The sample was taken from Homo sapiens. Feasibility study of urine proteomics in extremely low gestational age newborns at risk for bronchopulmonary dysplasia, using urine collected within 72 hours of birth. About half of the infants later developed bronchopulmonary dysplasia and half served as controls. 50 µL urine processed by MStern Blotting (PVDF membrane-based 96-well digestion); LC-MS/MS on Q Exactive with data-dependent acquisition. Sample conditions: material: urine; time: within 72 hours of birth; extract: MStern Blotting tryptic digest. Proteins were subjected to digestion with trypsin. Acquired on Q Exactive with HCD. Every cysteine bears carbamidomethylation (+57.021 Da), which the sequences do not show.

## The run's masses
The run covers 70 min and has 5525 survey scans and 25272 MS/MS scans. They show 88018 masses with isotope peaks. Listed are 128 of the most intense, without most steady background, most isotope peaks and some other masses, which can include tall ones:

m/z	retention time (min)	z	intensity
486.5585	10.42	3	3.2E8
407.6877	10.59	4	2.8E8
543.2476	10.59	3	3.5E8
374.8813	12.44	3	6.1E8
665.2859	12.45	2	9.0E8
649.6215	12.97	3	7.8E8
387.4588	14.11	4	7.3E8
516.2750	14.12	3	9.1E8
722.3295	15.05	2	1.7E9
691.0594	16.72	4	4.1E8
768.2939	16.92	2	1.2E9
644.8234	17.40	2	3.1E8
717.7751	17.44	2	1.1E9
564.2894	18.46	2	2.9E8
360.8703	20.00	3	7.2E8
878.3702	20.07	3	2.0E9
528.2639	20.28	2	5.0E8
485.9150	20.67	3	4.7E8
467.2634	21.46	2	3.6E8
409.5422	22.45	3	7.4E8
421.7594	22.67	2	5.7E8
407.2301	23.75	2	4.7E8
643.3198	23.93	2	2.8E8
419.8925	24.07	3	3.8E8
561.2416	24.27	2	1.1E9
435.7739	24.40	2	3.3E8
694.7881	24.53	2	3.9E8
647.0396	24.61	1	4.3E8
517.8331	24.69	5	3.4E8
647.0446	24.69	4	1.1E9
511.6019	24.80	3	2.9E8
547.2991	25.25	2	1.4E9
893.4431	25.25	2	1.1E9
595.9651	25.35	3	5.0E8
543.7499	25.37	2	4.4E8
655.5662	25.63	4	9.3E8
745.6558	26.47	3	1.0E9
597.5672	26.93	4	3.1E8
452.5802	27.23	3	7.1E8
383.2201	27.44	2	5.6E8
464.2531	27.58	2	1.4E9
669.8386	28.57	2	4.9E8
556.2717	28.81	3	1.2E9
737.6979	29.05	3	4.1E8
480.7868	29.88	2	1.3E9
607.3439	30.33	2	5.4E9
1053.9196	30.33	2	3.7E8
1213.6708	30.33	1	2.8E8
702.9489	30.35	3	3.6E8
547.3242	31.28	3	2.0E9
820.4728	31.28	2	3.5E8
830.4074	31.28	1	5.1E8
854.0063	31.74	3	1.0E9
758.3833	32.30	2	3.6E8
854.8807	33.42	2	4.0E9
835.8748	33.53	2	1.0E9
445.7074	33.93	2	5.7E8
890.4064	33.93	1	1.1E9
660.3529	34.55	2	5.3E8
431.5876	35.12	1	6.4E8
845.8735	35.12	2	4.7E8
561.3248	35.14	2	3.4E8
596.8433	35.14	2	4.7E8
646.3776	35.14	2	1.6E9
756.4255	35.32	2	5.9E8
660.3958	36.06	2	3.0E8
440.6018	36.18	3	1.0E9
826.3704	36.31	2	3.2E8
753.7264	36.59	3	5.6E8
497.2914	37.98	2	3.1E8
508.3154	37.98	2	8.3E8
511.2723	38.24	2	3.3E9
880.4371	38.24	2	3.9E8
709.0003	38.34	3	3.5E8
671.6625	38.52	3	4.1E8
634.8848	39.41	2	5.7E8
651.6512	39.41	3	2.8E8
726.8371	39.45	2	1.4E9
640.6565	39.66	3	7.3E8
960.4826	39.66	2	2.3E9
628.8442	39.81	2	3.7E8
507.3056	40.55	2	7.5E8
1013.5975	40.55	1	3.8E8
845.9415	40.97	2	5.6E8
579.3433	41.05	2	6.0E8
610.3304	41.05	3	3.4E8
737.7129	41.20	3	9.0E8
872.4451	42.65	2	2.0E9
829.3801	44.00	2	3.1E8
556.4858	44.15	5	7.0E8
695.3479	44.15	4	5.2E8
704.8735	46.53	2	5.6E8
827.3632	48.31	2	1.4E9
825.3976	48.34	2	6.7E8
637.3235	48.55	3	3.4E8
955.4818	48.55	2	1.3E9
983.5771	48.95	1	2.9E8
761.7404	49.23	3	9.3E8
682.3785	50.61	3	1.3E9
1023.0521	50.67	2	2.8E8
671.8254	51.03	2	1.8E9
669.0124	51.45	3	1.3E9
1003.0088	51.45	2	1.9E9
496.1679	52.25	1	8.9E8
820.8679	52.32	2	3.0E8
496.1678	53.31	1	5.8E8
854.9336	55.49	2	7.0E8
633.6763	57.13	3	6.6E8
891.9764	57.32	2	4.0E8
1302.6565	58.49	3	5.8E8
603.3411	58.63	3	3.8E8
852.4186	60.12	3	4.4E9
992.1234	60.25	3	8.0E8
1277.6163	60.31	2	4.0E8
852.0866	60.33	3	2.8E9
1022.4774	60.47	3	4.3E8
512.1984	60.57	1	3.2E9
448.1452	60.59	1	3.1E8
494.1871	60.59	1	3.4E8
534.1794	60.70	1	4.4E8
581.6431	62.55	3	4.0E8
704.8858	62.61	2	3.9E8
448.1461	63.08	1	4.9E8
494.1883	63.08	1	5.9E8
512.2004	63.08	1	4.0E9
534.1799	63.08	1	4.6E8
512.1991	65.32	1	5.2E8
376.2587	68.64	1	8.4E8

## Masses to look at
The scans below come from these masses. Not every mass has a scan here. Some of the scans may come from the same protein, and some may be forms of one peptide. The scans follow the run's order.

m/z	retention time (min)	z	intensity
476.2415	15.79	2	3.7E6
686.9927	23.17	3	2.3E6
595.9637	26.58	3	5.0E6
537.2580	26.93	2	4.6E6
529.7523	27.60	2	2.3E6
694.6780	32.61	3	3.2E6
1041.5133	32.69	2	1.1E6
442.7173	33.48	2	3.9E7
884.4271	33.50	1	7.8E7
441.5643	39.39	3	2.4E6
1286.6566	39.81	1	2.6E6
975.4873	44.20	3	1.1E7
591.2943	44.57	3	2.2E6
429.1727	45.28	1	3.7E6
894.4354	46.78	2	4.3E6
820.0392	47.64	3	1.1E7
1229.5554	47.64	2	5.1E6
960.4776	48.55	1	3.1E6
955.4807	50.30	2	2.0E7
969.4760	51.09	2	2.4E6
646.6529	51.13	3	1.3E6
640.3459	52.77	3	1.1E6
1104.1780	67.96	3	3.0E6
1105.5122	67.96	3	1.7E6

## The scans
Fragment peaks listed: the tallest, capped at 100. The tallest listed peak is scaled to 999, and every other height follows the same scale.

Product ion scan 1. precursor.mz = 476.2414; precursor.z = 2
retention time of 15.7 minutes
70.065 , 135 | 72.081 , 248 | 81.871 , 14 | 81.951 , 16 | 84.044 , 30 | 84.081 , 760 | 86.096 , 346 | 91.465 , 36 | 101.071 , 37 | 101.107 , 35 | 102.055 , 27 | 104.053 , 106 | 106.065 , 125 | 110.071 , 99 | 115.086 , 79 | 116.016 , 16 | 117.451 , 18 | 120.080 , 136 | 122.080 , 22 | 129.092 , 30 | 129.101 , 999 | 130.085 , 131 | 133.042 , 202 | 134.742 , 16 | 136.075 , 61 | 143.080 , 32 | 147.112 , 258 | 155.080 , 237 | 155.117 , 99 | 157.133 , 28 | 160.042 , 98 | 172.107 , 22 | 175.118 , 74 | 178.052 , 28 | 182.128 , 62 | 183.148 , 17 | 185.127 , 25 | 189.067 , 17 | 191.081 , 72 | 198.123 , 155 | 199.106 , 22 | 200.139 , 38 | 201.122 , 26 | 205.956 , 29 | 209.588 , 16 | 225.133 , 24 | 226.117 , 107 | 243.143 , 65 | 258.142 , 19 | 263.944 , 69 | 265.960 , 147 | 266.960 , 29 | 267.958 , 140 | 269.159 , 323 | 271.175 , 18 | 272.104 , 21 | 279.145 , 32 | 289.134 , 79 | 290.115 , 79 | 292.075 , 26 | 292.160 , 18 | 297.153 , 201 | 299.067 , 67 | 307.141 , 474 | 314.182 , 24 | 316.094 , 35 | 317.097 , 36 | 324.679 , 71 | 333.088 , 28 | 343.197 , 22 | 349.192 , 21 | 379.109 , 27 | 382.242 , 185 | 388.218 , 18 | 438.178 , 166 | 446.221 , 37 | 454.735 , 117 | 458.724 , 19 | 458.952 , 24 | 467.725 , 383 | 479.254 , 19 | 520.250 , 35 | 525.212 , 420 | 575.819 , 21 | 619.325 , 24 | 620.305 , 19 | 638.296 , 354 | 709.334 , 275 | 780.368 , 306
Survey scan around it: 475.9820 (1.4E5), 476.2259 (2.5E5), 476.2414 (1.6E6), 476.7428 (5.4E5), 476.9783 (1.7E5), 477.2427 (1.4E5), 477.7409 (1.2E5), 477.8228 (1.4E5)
Shortlist:
1) [Carbamyl]-KAALSMCK - good
What each peak is: imm(K-NH3) at 84.081, imm(L/I) at 86.096, imm(K) at 101.107, imm(M) at 104.053, y1-H2O at 129.101, y1-NH3 at 130.085, imm(C(cam)) at 133.042, y1 at 147.112, b1 at 172.107, b2-H2O at 225.133, b2-NH3 at 226.117, b2 at 243.143, y2-NH3 at 290.115, b3-NH3 at 297.153, y2 at 307.141, b3 at 314.182, internal AALS at 343.197, internal SMC at 379.109, y3 at 438.178, p-NH3²⁺ at 467.725, y4 at 525.212, y5 at 638.296, y6 at 709.334, y7 at 780.368

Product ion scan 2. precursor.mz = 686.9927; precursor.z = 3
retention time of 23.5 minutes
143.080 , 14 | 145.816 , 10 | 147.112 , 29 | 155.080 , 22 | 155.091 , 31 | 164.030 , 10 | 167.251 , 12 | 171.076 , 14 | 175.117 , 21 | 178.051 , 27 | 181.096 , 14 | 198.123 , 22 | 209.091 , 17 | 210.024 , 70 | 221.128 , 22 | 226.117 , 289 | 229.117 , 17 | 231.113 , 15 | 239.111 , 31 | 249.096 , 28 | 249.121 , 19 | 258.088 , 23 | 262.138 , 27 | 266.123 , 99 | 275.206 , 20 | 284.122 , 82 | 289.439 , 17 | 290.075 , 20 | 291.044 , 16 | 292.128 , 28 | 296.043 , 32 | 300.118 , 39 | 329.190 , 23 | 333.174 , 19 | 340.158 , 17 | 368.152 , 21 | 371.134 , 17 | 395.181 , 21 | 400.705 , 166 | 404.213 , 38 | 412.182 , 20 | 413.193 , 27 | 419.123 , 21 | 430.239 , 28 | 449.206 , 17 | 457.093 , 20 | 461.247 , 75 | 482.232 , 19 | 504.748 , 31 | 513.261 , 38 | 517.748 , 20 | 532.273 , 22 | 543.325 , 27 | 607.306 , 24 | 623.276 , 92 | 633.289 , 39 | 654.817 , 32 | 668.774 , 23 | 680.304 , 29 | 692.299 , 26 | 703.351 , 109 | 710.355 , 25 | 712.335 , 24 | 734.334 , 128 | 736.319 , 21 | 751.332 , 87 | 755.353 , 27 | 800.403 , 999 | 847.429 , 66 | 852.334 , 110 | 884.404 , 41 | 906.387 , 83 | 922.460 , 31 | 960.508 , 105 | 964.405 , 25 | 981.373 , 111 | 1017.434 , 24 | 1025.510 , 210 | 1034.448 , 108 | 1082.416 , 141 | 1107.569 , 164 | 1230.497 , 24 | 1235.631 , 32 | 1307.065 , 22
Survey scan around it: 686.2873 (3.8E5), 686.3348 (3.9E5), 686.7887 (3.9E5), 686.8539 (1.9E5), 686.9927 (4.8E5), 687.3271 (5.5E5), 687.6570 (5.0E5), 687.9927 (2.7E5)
Shortlist:
1) AGPP[Oxidation]GP[Oxidation]NGAPGEPQPCLTGPR - tentative
2) AGP[Oxidation]P[Oxidation]GPNGAPGEPQPCLTGPR - speculative
What each peak is for the first candidate: internal P[Oxidation]G-CO at 143.080, internal GP at 155.080, internal P[Oxidation]G at 171.076, y1 at 175.117, a3 at 198.123, b3 at 226.117, internal PC at 258.088, internal P[Oxidation]GP[Oxidation] at 284.122, y3 at 329.190, internal NGAP at 340.158, y7²⁺ at 400.705, internal GEPQ at 412.182, y4 at 430.239, y9-NH3²⁺ at 504.748, y9²⁺ at 513.261, y5 at 543.325, b7 at 623.276, y12²⁺ at 654.817, y6 at 703.351, b9 at 751.332, y7 at 800.403, y9 at 1025.510, b12 at 1034.448

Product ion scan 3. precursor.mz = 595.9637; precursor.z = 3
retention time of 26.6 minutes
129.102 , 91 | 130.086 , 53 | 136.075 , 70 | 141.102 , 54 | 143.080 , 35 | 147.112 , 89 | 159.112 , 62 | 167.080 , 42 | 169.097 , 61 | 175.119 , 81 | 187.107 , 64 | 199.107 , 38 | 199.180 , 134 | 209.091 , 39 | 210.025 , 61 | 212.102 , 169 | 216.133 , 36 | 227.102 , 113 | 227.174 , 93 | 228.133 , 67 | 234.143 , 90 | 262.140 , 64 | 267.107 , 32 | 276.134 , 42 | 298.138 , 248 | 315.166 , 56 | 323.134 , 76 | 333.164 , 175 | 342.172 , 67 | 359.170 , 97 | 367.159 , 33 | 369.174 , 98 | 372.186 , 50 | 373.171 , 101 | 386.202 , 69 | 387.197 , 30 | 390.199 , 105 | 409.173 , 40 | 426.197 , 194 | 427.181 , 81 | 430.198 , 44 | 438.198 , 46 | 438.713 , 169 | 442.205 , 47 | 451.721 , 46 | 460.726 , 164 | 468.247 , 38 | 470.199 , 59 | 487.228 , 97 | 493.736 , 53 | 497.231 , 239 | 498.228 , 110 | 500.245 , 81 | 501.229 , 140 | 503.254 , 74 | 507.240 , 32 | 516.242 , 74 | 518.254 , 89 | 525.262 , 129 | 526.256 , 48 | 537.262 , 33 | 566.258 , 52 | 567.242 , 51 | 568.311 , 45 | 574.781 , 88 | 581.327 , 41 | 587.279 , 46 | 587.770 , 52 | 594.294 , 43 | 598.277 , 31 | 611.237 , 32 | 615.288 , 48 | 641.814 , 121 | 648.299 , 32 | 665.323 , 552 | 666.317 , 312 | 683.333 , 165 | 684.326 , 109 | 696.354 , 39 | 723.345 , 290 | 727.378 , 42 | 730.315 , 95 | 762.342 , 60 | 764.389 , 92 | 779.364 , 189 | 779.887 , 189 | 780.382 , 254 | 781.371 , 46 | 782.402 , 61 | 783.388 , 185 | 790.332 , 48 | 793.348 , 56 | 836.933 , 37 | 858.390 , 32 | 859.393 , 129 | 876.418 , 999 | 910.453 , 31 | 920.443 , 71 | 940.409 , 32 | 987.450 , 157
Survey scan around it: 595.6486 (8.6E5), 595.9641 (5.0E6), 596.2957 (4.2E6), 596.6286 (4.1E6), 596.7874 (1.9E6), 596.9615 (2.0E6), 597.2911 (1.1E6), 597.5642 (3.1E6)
Shortlist:
1) APEAQVSVQPNFQQDK - firm
What each peak is: y1-H2O at 129.102, y1-NH3 at 130.086, a2 at 141.102, y1 at 147.112, internal VS-CO at 159.112, b2 at 169.097, internal VS at 187.107, internal PE-CO at 199.107, internal PE-H2O at 209.091, internal PN at 212.102, internal PE at 227.102, internal QV at 228.133, y2 at 262.140, internal FQ at 276.134, b3 at 298.138, internal QVS at 315.166, y5²⁺ at 333.164, internal PNF at 359.170, b4 at 369.174, y3-H2O at 372.186, y3-NH3 at 373.171, internal AQVS at 386.202, y3 at 390.199, internal PEAQ at 426.197, y7-NH3²⁺ at 430.198, y7²⁺ at 438.713, internal QPNF at 487.228, y8-H2O²⁺ at 493.736, b5 at 497.231, y4-H2O at 500.245, y4-NH3 at 501.229, y4 at 518.254, internal PEAQV at 525.262, y10-NH3²⁺ at 587.279, internal PNFQQ at 615.288, y5-NH3 at 648.299, y5 at 665.323, b7 at 683.333, internal PNFQQD at 730.315, y6-NH3 at 762.342, b8-H2O at 764.389, y6 at 779.364, b8 at 782.402, y7-NH3 at 859.393, y7 at 876.418, b9 at 910.453, y8-NH3 at 987.450

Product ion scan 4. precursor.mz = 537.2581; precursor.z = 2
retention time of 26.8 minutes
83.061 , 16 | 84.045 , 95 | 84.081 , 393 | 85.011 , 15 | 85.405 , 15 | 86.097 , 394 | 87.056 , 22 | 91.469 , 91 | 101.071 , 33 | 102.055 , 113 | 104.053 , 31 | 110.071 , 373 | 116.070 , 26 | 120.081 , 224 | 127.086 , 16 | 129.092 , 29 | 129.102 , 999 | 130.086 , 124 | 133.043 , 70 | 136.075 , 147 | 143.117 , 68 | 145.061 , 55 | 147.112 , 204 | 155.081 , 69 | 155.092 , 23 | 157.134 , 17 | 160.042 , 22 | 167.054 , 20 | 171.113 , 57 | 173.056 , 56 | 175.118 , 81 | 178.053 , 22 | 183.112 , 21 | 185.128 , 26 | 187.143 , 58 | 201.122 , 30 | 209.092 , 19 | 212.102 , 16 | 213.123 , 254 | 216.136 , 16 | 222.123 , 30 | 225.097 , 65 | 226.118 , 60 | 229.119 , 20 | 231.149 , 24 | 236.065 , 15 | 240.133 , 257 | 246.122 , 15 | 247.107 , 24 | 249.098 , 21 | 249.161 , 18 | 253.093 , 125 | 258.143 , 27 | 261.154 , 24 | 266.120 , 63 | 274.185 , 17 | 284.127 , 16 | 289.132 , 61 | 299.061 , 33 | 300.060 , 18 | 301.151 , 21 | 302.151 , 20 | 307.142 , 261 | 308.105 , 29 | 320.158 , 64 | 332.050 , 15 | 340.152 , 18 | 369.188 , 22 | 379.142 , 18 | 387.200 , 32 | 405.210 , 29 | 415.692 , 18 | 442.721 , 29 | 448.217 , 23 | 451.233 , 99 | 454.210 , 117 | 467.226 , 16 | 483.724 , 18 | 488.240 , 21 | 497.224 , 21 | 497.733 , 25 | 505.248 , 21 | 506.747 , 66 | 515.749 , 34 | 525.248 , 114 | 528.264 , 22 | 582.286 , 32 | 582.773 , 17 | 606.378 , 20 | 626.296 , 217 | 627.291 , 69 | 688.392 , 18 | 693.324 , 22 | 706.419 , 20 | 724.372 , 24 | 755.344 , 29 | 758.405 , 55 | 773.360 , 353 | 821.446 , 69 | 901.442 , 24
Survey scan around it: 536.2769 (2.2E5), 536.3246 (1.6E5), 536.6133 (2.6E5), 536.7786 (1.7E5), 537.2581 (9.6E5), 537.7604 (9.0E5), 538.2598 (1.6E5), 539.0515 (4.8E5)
Shortlist:
1) [Carbamyl]-EKFTAFCK - good
What each peak is: imm(E-H2O) at 84.045, imm(K-NH3) at 84.081, imm(E) at 102.055, imm(F) at 120.081, y1-H2O at 129.102, y1-NH3 at 130.086, imm(C(cam)) at 133.043, a1 at 145.061, y1 at 147.112, b1 at 173.056, b2-NH3 at 284.127, y2-H2O at 289.132, b2 at 301.151, internal FTA-H2O at 302.151, y2 at 307.142, internal FTA at 320.158, internal AFC at 379.142, y7-NH3²⁺ at 442.721, b3 at 448.217, y7²⁺ at 451.233, y3 at 454.210, internal FTAF at 467.226, y4 at 525.248, y5 at 626.296, y6-H2O at 755.344, y6 at 773.360

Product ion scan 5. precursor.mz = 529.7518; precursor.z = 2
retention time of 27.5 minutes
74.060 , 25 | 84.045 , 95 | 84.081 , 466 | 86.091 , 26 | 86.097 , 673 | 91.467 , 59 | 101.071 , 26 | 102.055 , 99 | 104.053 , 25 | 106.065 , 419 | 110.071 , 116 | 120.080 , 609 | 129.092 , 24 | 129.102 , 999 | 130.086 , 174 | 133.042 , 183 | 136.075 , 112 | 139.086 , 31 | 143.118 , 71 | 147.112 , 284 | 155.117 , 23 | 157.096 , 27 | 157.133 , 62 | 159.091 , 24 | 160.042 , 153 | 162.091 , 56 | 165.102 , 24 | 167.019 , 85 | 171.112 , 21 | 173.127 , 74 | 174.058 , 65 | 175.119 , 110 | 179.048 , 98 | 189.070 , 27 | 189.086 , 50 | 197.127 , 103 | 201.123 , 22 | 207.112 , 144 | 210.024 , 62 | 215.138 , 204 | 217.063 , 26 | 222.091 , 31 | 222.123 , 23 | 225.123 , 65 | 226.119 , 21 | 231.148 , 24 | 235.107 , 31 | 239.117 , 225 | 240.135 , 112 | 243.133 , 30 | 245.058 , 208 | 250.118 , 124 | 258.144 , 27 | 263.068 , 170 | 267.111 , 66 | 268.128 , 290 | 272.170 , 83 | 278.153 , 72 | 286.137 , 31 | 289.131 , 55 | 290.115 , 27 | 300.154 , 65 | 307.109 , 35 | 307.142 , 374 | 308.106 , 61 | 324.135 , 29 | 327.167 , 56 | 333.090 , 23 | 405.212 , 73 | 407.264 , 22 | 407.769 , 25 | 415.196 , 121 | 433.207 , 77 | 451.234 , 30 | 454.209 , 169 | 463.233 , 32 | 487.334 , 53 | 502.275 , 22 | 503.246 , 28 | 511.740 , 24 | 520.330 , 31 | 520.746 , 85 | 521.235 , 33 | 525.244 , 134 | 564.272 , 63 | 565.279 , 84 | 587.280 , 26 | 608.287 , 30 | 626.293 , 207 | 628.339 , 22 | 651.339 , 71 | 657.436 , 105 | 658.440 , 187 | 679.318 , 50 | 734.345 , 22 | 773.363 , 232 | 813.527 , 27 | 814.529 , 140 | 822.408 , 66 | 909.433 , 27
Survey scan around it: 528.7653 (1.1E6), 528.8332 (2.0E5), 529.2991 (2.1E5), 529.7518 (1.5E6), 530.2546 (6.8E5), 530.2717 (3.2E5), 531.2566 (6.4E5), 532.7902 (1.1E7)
Against scan 4, the neutral mass is about 15.01 Da lighter. Recurring here: scan 4's y1, y2, y3, y4, y5, y6 and y7²⁺. Shifted by that mass: that scan's b2 to 286.137, b3 to 433.207.
Shortlist:
1) [Formyl]-EKFTAFCK - fair
2) EK[Formyl]FTAFCK - speculative
What each peak is for the first candidate: imm(T) at 74.060, imm(E-H2O) at 84.045, imm(K-NH3) at 84.081, imm(E) at 102.055, imm(F) at 120.080, y1-H2O at 129.102, y1-NH3 at 130.086, imm(C(cam)) at 133.042, y1 at 147.112, a2 at 258.144, b2-H2O at 268.128, b2 at 286.137, y2-H2O at 289.131, y2-NH3 at 290.115, y2 at 307.142, a3 at 405.212, b3-H2O at 415.196, b3 at 433.207, y7²⁺ at 451.234, y3 at 454.209, p-H2O²⁺ at 520.746, p-NH3²⁺ at 521.235, y4 at 525.244, b5-H2O at 587.280, y5-H2O at 608.287, y5 at 626.293, b6-H2O at 734.345, y6 at 773.363

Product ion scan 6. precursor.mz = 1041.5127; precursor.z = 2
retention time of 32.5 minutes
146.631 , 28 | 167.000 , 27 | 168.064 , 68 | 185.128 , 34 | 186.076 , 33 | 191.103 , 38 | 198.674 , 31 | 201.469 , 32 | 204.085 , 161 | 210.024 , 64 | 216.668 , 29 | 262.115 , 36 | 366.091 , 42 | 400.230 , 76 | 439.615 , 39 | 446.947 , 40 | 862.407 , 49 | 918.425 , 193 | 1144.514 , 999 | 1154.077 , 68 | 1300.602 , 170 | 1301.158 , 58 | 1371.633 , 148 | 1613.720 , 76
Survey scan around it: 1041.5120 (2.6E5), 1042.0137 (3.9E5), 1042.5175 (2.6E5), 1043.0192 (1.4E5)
Shortlist:
1) ALGVQGGQAGVPEGPGFCPQR - good
What each peak is: b2 at 185.128, y3 at 400.230, y17-H2O²⁺ at 862.407, y8 at 918.425, y10 at 1144.514, y12 at 1300.602, y13 at 1371.633, y16 at 1613.720

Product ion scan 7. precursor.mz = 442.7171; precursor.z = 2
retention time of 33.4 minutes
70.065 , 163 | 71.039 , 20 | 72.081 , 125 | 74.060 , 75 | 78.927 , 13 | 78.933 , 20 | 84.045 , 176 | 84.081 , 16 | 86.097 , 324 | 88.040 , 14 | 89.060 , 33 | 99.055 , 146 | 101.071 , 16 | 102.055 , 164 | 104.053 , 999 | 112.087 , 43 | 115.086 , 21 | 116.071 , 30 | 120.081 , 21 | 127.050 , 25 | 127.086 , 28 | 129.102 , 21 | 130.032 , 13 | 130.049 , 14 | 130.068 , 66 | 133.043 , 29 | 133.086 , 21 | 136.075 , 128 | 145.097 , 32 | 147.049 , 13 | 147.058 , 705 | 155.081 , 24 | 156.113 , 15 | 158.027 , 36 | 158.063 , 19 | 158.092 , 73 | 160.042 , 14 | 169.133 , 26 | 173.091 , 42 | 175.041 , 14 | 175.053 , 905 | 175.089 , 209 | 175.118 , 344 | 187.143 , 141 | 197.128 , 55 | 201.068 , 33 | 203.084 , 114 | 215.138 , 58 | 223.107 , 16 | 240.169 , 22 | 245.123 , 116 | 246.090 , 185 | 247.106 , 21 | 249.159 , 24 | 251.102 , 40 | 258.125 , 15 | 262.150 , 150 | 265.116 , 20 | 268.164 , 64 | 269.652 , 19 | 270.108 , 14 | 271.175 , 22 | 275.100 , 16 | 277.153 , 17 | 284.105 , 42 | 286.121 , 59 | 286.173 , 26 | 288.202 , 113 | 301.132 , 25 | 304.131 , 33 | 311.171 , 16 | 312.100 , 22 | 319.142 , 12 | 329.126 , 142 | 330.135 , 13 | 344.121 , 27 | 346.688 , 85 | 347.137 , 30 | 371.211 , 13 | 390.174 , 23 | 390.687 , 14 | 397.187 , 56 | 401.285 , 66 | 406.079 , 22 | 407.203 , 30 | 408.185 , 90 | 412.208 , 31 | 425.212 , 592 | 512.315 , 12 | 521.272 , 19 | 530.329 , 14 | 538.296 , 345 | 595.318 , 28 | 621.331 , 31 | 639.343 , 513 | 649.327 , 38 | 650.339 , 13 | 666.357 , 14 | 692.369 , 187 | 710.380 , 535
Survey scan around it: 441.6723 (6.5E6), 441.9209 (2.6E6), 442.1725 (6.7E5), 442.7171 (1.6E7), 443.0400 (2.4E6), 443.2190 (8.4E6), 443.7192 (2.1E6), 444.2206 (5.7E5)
Shortlist:
1) [Carbamyl]-MATLYSR - good
What each peak is: imm(T) at 74.060, imm(L/I) at 86.097, imm(M) at 104.053, imm(R-NH3) at 112.087, imm(Y) at 136.075, internal AT-CO at 145.097, a1 at 147.058, internal AT-H2O at 155.081, y1-NH3 at 158.092, internal AT at 173.091, b1 at 175.053, y1 at 175.118, internal TL-CO at 187.143, internal TL-H2O at 197.128, internal TL at 215.138, internal YS-CO at 223.107, y2-NH3 at 245.123, b2 at 246.090, internal LY-CO at 249.159, internal YS at 251.102, y2 at 262.150, internal ATL-H2O at 268.164, y4²⁺ at 269.652, internal LY at 277.153, internal ATL at 286.173, y5-H2O²⁺ at 311.171, a3 at 319.142, b3-H2O at 329.126, y6-H2O²⁺ at 346.688, b3 at 347.137, y3-H2O at 407.203, y3-NH3 at 408.185, y3 at 425.212, y4-NH3 at 521.272, y4 at 538.296, y5-H2O at 621.331, y5 at 639.343, y6-H2O at 692.369, y6 at 710.380

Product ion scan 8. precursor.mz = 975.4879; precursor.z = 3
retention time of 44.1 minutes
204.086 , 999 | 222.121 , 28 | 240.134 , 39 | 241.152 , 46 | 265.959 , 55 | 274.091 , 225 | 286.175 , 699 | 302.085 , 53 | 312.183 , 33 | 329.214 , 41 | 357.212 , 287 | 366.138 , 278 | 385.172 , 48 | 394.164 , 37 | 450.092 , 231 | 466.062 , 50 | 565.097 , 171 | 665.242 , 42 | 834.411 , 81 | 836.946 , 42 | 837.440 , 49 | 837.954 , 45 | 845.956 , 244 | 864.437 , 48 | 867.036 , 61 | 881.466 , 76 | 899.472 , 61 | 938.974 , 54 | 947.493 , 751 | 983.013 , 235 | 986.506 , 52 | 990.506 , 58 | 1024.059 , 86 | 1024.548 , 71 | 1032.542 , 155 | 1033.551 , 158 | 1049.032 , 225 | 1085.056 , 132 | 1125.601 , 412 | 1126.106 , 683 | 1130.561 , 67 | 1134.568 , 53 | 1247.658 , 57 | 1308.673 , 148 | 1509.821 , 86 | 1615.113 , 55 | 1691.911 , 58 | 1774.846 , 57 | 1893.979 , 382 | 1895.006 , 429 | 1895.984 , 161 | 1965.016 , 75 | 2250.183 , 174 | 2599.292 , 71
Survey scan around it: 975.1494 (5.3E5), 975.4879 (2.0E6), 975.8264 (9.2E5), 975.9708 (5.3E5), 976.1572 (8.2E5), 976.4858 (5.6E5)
Shortlist: unknown

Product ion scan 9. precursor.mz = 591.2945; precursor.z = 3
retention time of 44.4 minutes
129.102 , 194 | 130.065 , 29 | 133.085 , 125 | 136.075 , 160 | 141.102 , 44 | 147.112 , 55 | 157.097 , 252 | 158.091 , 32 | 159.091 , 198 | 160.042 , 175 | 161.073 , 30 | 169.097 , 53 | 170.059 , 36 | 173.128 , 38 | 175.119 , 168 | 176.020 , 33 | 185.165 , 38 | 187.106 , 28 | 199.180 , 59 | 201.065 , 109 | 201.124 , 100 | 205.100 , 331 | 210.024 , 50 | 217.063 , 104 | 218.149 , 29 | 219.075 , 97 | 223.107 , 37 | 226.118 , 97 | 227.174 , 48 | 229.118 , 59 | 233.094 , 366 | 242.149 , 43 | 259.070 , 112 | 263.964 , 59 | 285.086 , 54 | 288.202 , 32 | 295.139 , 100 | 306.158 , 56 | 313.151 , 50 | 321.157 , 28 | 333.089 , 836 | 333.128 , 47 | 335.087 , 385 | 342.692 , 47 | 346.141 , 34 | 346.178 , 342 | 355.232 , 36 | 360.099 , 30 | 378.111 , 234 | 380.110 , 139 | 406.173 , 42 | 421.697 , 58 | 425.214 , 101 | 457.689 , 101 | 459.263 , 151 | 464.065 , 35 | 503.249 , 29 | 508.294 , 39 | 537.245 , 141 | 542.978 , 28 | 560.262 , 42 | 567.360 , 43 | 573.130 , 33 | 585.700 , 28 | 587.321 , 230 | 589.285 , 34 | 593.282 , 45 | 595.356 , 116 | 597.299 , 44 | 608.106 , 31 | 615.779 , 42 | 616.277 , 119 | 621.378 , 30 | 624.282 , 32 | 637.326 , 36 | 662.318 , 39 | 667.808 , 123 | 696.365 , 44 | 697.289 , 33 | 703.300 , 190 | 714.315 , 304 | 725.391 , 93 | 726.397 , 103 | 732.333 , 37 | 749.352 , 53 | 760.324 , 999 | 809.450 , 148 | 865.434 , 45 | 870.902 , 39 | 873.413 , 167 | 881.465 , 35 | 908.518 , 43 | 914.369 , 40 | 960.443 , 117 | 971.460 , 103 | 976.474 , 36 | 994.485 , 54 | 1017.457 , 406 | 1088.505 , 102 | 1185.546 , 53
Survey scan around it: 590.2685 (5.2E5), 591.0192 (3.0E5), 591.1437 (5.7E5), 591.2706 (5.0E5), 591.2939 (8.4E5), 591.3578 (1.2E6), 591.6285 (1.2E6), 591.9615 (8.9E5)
Shortlist:
1) TMLLQPAGSLGS[Formyl]YSYR - tentative
2) TMLLQPAGSLGSYS[Formyl]YR - speculative
What each peak is for the first candidate: imm(Y) at 136.075, y1-NH3 at 158.091, y1 at 175.119, a2 at 205.100, internal PAG at 226.118, b2 at 233.094, internal PAGS at 313.151, y2-NH3 at 321.157, b3 at 346.178, internal LLQ at 355.232, y3 at 425.214, b4 at 459.263, b5 at 587.321, y11²⁺ at 593.282, y5 at 703.300, y6 at 760.324, y7 at 873.413, b9-H2O at 881.465, y8 at 960.443, y9 at 1017.457, y10 at 1088.505, y11 at 1185.546

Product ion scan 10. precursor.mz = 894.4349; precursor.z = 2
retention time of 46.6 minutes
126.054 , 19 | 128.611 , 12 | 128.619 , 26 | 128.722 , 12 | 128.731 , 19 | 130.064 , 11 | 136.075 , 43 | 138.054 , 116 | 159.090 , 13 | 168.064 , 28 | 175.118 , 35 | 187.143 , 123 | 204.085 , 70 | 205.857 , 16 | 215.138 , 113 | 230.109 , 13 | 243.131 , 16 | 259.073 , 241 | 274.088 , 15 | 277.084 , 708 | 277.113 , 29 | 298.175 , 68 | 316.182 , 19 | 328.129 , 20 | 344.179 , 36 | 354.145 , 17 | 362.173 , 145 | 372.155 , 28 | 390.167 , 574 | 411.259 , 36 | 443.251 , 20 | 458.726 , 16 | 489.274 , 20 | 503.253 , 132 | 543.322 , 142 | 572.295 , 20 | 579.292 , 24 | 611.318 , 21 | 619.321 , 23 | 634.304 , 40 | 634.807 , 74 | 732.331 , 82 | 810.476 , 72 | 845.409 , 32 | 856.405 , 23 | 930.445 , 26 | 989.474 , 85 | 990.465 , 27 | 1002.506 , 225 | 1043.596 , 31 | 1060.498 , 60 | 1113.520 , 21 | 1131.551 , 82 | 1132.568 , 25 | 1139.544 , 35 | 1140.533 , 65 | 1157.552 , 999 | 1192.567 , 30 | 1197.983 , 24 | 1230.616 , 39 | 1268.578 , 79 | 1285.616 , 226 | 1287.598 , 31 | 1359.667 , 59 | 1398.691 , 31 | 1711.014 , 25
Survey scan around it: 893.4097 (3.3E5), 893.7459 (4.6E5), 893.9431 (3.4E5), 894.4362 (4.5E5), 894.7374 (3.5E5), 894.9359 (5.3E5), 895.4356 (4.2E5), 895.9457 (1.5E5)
Shortlist:
1) [Formyl]-TM[Oxidation]LLQPAGSLGSYSYR - good
What each peak is: imm(Y) at 136.075, y1 at 175.118, b2-H2O at 259.073, b2 at 277.084, a3 at 362.173, b3-H2O at 372.155, b3 at 390.167, b4 at 503.253, y11²⁺ at 579.292, y12-H2O²⁺ at 634.304, y12-NH3²⁺ at 634.807, y6 at 732.331, y7 at 845.409, y9 at 989.474, y10 at 1060.498, y11-H2O at 1139.544, y11-NH3 at 1140.533, y11 at 1157.552, y12-NH3 at 1268.578, y12 at 1285.616, y13 at 1398.691

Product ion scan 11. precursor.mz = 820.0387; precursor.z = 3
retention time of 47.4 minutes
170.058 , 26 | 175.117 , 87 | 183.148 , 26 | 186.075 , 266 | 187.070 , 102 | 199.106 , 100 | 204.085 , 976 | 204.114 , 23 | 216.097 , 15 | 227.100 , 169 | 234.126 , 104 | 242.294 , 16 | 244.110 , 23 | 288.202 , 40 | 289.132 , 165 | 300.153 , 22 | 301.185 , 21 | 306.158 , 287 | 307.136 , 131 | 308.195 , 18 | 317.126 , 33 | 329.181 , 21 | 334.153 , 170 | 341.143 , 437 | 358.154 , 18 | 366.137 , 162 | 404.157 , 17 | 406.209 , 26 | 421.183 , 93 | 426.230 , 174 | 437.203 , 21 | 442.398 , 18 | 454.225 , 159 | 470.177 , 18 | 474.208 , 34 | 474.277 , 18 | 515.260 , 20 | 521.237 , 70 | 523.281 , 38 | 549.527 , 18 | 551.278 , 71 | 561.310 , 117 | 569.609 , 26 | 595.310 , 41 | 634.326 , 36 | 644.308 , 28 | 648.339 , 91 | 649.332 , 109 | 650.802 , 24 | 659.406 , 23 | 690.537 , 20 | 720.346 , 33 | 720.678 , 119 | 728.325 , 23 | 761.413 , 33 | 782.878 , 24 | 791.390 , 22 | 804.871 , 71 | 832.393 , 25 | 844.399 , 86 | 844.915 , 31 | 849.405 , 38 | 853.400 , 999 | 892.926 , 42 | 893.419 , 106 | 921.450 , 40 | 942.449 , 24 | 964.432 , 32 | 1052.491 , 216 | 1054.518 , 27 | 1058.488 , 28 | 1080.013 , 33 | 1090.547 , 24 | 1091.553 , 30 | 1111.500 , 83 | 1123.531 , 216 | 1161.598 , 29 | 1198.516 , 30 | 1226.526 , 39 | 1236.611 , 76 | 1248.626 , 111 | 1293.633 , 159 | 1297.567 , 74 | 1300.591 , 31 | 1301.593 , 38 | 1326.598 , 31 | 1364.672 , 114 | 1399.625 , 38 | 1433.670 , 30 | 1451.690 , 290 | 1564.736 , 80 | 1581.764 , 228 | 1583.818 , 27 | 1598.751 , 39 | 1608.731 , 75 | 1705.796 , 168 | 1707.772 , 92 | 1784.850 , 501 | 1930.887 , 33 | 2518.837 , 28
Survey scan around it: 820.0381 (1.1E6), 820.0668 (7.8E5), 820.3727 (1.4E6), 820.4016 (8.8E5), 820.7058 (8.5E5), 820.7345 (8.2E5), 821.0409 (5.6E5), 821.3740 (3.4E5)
Shortlist:
1) WFSAGLASNSSWLR, glycosylated (about 876 Da of glycan, composition uncertain) - good
What each peak is: y1 at 175.117, oxonium HexNAc-H2O at 186.075, oxonium HexNAc at 204.085, internal SAG at 216.097, y2 at 288.202, a2 at 306.158, internal SAGL at 329.181, b2 at 334.153, oxonium HexHexNAc at 366.137, b3 at 421.183, b4-H2O at 474.208, y3 at 474.277, y4 at 561.310, b6-H2O at 644.308, y5 at 648.339, Y0²⁺ at 791.390, y7-NH3 at 832.393, y7 at 849.405, Y1²⁺ at 892.926, y10 at 1090.547, y10 13C at 1091.553, y11 at 1161.598, y12 at 1248.626, Y0 at 1581.764, Y1 at 1784.850, Y1+Fuc at 1930.887

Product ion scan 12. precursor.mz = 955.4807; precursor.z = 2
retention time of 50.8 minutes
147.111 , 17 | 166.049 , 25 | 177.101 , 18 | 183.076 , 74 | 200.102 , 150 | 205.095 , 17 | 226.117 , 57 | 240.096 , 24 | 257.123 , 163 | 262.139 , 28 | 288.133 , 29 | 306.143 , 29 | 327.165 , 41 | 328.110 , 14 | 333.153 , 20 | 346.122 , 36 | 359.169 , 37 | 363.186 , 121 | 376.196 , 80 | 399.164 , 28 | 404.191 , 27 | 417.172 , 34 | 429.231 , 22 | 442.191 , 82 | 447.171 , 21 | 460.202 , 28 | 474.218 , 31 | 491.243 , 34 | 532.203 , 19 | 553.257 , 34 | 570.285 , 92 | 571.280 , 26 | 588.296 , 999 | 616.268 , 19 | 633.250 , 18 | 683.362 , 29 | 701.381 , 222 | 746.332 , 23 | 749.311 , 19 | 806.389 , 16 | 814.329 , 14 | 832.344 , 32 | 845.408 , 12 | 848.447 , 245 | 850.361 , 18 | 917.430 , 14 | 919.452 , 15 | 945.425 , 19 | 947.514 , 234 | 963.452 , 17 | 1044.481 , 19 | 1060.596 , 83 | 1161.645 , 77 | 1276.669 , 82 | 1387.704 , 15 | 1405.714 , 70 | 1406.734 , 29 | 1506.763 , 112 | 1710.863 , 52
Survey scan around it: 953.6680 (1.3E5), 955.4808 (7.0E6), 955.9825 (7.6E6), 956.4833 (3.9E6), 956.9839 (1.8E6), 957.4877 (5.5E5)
Shortlist:
1) AQGFTEDTIVFLPQTDK - firm
What each peak is: y1 at 147.111, internal GF-CO at 177.101, b2-NH3 at 183.076, b2 at 200.102, internal GF at 205.095, internal PQ at 226.117, b3-NH3 at 240.096, b3 at 257.123, y2 at 262.139, internal GFT-H2O at 288.133, internal GFT at 306.143, internal PQT at 327.165, internal TED-H2O at 328.110, internal QGF at 333.153, internal TED at 346.122, y3 at 363.186, a4 at 376.196, b4 at 404.191, internal DTIV at 429.231, internal PQTD at 442.191, internal TEDT at 447.171, y4-NH3 at 474.218, y4 at 491.243, y5-H2O at 570.285, y5 at 588.296, b6-H2O at 616.268, y6 at 701.381, b7 at 749.311, b8-H2O at 832.344, y7 at 848.447, b8 at 850.361, b9-H2O at 945.425, y8 at 947.514, y9 at 1060.596, y10 at 1161.645, y11 at 1276.669, y12-H2O at 1387.704, y12 at 1405.714, y13 at 1506.763, y15 at 1710.863

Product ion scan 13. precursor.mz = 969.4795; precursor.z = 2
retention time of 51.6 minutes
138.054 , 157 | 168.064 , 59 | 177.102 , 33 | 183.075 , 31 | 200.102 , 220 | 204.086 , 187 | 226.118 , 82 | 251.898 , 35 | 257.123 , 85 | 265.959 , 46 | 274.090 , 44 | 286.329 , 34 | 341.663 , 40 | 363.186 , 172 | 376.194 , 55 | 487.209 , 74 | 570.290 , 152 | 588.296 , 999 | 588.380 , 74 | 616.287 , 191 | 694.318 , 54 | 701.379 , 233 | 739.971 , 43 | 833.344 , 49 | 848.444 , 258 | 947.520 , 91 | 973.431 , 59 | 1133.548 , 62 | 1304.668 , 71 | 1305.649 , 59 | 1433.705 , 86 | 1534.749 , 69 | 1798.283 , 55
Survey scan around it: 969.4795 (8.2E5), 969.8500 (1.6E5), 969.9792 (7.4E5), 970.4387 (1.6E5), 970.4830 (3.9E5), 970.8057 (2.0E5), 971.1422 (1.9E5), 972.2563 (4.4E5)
Compared with scan 12, this peptide measures about 28.00 Da heavier. Shared peaks include that scan's b2, b3, y3, y5, y6, y7 and y8. Shifted by that mass: that scan's y11 to 1304.668, y12 to 1433.705, y13 to 1534.749.
Shortlist:
1) AQGFTEDT[Formyl]IVFLPQTDK - good
What each peak is: b2-NH3 at 183.075, b2 at 200.102, internal PQ at 226.118, b3 at 257.123, y3 at 363.186, y5-H2O at 570.290, y5 at 588.296, y6 at 701.379, y7 at 848.444, y8 at 947.520, y11 at 1304.668, y12 at 1433.705, y13 at 1534.749

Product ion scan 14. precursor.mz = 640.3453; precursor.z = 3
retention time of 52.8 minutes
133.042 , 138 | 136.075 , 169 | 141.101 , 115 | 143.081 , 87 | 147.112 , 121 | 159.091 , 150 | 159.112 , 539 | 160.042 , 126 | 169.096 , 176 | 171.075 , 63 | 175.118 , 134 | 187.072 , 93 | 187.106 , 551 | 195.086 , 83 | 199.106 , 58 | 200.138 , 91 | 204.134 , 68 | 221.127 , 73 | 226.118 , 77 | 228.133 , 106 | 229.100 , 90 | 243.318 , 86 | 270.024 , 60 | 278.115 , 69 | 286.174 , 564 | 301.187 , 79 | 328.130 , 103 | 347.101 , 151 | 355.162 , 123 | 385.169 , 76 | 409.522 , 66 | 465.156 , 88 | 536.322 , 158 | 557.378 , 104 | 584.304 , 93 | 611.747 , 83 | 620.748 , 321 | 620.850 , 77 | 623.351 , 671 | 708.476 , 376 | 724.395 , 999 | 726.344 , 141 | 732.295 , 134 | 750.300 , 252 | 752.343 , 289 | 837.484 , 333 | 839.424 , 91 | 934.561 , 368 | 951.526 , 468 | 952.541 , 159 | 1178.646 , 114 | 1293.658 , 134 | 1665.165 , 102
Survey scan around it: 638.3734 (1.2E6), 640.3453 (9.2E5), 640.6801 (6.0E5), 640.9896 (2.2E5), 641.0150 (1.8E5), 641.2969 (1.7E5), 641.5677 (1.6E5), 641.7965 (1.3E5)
Shortlist:
1) SVVAPATDGGLNLTSTFLR - firm
What each peak is: a2 at 159.112, b2-H2O at 169.096, y1 at 175.118, b2 at 187.106, internal LN-CO at 200.138, internal LN at 228.133, b3 at 286.174, internal PATD at 385.169, y4 at 536.322, y5 at 623.351, y6 at 724.395, y7 at 837.484, y8 at 951.526, y11 at 1178.646, y12 at 1293.658

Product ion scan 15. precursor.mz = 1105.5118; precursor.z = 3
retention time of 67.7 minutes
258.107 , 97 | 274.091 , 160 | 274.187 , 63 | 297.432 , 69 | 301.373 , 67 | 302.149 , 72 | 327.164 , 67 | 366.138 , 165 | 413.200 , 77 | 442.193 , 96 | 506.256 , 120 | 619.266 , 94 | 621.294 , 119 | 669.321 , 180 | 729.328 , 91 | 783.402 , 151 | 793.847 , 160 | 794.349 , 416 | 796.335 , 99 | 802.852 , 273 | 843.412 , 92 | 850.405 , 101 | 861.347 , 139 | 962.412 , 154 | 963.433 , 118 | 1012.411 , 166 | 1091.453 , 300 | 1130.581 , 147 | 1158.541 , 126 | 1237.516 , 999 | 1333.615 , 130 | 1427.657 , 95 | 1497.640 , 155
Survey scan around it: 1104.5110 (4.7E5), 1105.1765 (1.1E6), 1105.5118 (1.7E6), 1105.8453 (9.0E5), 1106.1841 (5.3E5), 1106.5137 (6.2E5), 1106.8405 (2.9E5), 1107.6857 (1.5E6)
Shortlist:
1) FTAFCKAQGFTEDTIVFLPQTDKCMTEQ isolated at M+1 - tentative
What each peak is: y2-H2O at 258.107, b3-H2O at 302.149, internal PQTD at 442.193, y10²⁺ at 619.266, b11-H2O²⁺ at 621.294, b14-H2O²⁺ at 793.847, b14-NH3²⁺ at 794.349, y6 at 796.335, b14²⁺ at 802.852, b15-H2O²⁺ at 850.405, y8 at 1012.411, b10 at 1158.541, y10 at 1237.516

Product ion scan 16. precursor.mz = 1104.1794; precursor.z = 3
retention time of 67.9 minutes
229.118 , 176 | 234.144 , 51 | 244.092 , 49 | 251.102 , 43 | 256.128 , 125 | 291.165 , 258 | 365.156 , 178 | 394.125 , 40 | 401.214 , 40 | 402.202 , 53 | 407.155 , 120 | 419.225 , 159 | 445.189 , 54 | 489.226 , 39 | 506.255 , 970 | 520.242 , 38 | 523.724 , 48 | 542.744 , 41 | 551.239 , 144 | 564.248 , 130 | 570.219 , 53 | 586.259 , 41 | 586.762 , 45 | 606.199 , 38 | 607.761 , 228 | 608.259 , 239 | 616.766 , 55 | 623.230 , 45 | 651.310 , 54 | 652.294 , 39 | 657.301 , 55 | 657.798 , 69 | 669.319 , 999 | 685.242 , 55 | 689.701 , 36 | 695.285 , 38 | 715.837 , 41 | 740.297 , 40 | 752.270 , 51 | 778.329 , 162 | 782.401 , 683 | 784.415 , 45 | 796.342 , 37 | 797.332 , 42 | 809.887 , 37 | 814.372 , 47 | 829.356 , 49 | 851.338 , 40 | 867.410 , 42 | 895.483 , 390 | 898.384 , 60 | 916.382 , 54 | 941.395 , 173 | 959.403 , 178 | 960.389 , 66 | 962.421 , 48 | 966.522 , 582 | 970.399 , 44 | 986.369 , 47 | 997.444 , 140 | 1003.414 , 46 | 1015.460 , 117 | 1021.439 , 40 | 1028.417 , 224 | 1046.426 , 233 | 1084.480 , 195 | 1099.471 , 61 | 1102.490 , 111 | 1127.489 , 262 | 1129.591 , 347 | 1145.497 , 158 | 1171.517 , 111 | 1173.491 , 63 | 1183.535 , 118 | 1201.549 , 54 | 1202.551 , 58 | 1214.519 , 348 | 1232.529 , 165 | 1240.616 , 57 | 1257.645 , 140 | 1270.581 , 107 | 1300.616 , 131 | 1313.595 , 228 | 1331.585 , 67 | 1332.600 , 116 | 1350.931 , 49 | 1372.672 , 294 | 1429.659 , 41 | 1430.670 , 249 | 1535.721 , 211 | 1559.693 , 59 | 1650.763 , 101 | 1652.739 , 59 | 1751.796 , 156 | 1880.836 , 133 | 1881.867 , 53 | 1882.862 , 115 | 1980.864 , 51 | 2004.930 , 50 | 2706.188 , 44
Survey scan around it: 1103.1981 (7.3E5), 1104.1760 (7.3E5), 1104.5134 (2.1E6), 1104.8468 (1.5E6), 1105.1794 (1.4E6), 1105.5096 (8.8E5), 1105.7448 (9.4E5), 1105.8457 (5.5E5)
Shortlist:
1) [Carbamyl]-SPHWGSTYSVSVVETDYDQYALLYSQGSK - fair
What each peak is: internal VE at 229.118, y2 at 234.144, internal DQ at 244.092, internal YS at 251.102, y3 at 291.165, b3 at 365.156, internal DYD at 394.125, y4-H2O at 401.214, y4-NH3 at 402.202, internal YDQ at 407.155, y4 at 419.225, internal VETD at 445.189, y5-NH3 at 489.226, y5 at 506.255, b9²⁺ at 523.724, b4 at 551.239, b10-H2O²⁺ at 564.248, internal YDQY at 570.219, b11-H2O²⁺ at 607.761, b5 at 608.259, b11²⁺ at 616.766, y6-H2O at 651.310, y6-NH3 at 652.294, b12-H2O²⁺ at 657.301, b12-H2O²⁺ 13C at 657.798, y6 at 669.319, b6 at 695.285, b13²⁺ at 715.837, b7-H2O at 778.329, y7 at 782.401, b7 at 796.342, y15-H2O²⁺ at 867.410, y8 at 895.483, b8-H2O at 941.395, b8 at 959.403, y9 at 966.522, b9-H2O at 1028.417, b9 at 1046.426, b10-H2O at 1127.489, y10 at 1129.591, b10 at 1145.497, b11-H2O at 1214.519, b11 at 1232.529, y11-NH3 at 1240.616, y11 at 1257.645, b12-H2O at 1313.595, b12 at 1331.585, y12 at 1372.672, b13 at 1430.670, y13 at 1535.721, b14 at 1559.693, y14 at 1650.763, y15 at 1751.796, y16 at 1880.836

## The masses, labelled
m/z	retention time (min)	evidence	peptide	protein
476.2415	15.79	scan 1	[Carbamyl]-KAALSMCK	PTGDS
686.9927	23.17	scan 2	AGPP[Oxidation]GP[Oxidation]NGAPGEPQPCLTGPR (only a guess)	FCN2, if the peptide is right
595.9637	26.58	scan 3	APEAQVSVQPNFQQDK	PTGDS
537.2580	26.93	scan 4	[Carbamyl]-EKFTAFCK	PTGDS
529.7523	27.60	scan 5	[Formyl]-EKFTAFCK (site uncertain)	PTGDS
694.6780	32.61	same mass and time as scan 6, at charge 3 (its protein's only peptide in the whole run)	ALGVQGGQAGVPEGPGFCPQR	COL5A3 (rests on one peptide)
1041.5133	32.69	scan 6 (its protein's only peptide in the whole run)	ALGVQGGQAGVPEGPGFCPQR	COL5A3 (rests on one peptide)
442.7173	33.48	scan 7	[Carbamyl]-MATLYSR	PTGDS
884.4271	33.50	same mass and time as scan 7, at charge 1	[Carbamyl]-MATLYSR	PTGDS
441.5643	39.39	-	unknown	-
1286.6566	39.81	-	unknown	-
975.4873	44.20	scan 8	unknown	-
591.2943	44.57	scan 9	TMLLQPAGSLGS[Formyl]YSYR (uncertain)	PTGDS, if the peptide is right
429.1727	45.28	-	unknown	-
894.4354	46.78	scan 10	[Formyl]-TM[Oxidation]LLQPAGSLGSYSYR	PTGDS
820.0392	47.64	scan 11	WFSAGLASNSSWLR, glycosylated (about 876 Da of glycan, composition uncertain)	PTGDS
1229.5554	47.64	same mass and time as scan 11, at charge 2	WFSAGLASNSSWLR plus an N-glycan near 876 Da; its composition is open	PTGDS
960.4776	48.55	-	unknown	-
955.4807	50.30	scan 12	AQGFTEDTIVFLPQTDK	PTGDS
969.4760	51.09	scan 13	AQGFTEDT[Formyl]IVFLPQTDK	PTGDS
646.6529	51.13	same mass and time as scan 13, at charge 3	AQGFTEDT[Formyl]IVFLPQTDK	PTGDS
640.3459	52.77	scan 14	SVVAPATDGGLNLTSTFLR	PTGDS
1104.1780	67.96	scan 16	[Carbamyl]-SPHWGSTYSVSVVETDYDQYALLYSQGSK (uncertain)	PTGDS, if the peptide is right
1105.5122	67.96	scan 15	FTAFCKAQGFTEDTIVFLPQTDKCMTEQ isolated at M+1 (uncertain)	PTGDS, if the peptide is right

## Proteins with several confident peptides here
- Scans 1, 3, 4, 5, 7, 10, 11, 12, 13 and 14: 8 peptides of Prostaglandin-H2 D-isomerase (PTGDS, P41222). These scans cover residues 23-38, 43-56, 59-85, 93-108, 145-151 and 161-185 of its 190 residues. Scans 9, 15 and 16 may belong here too.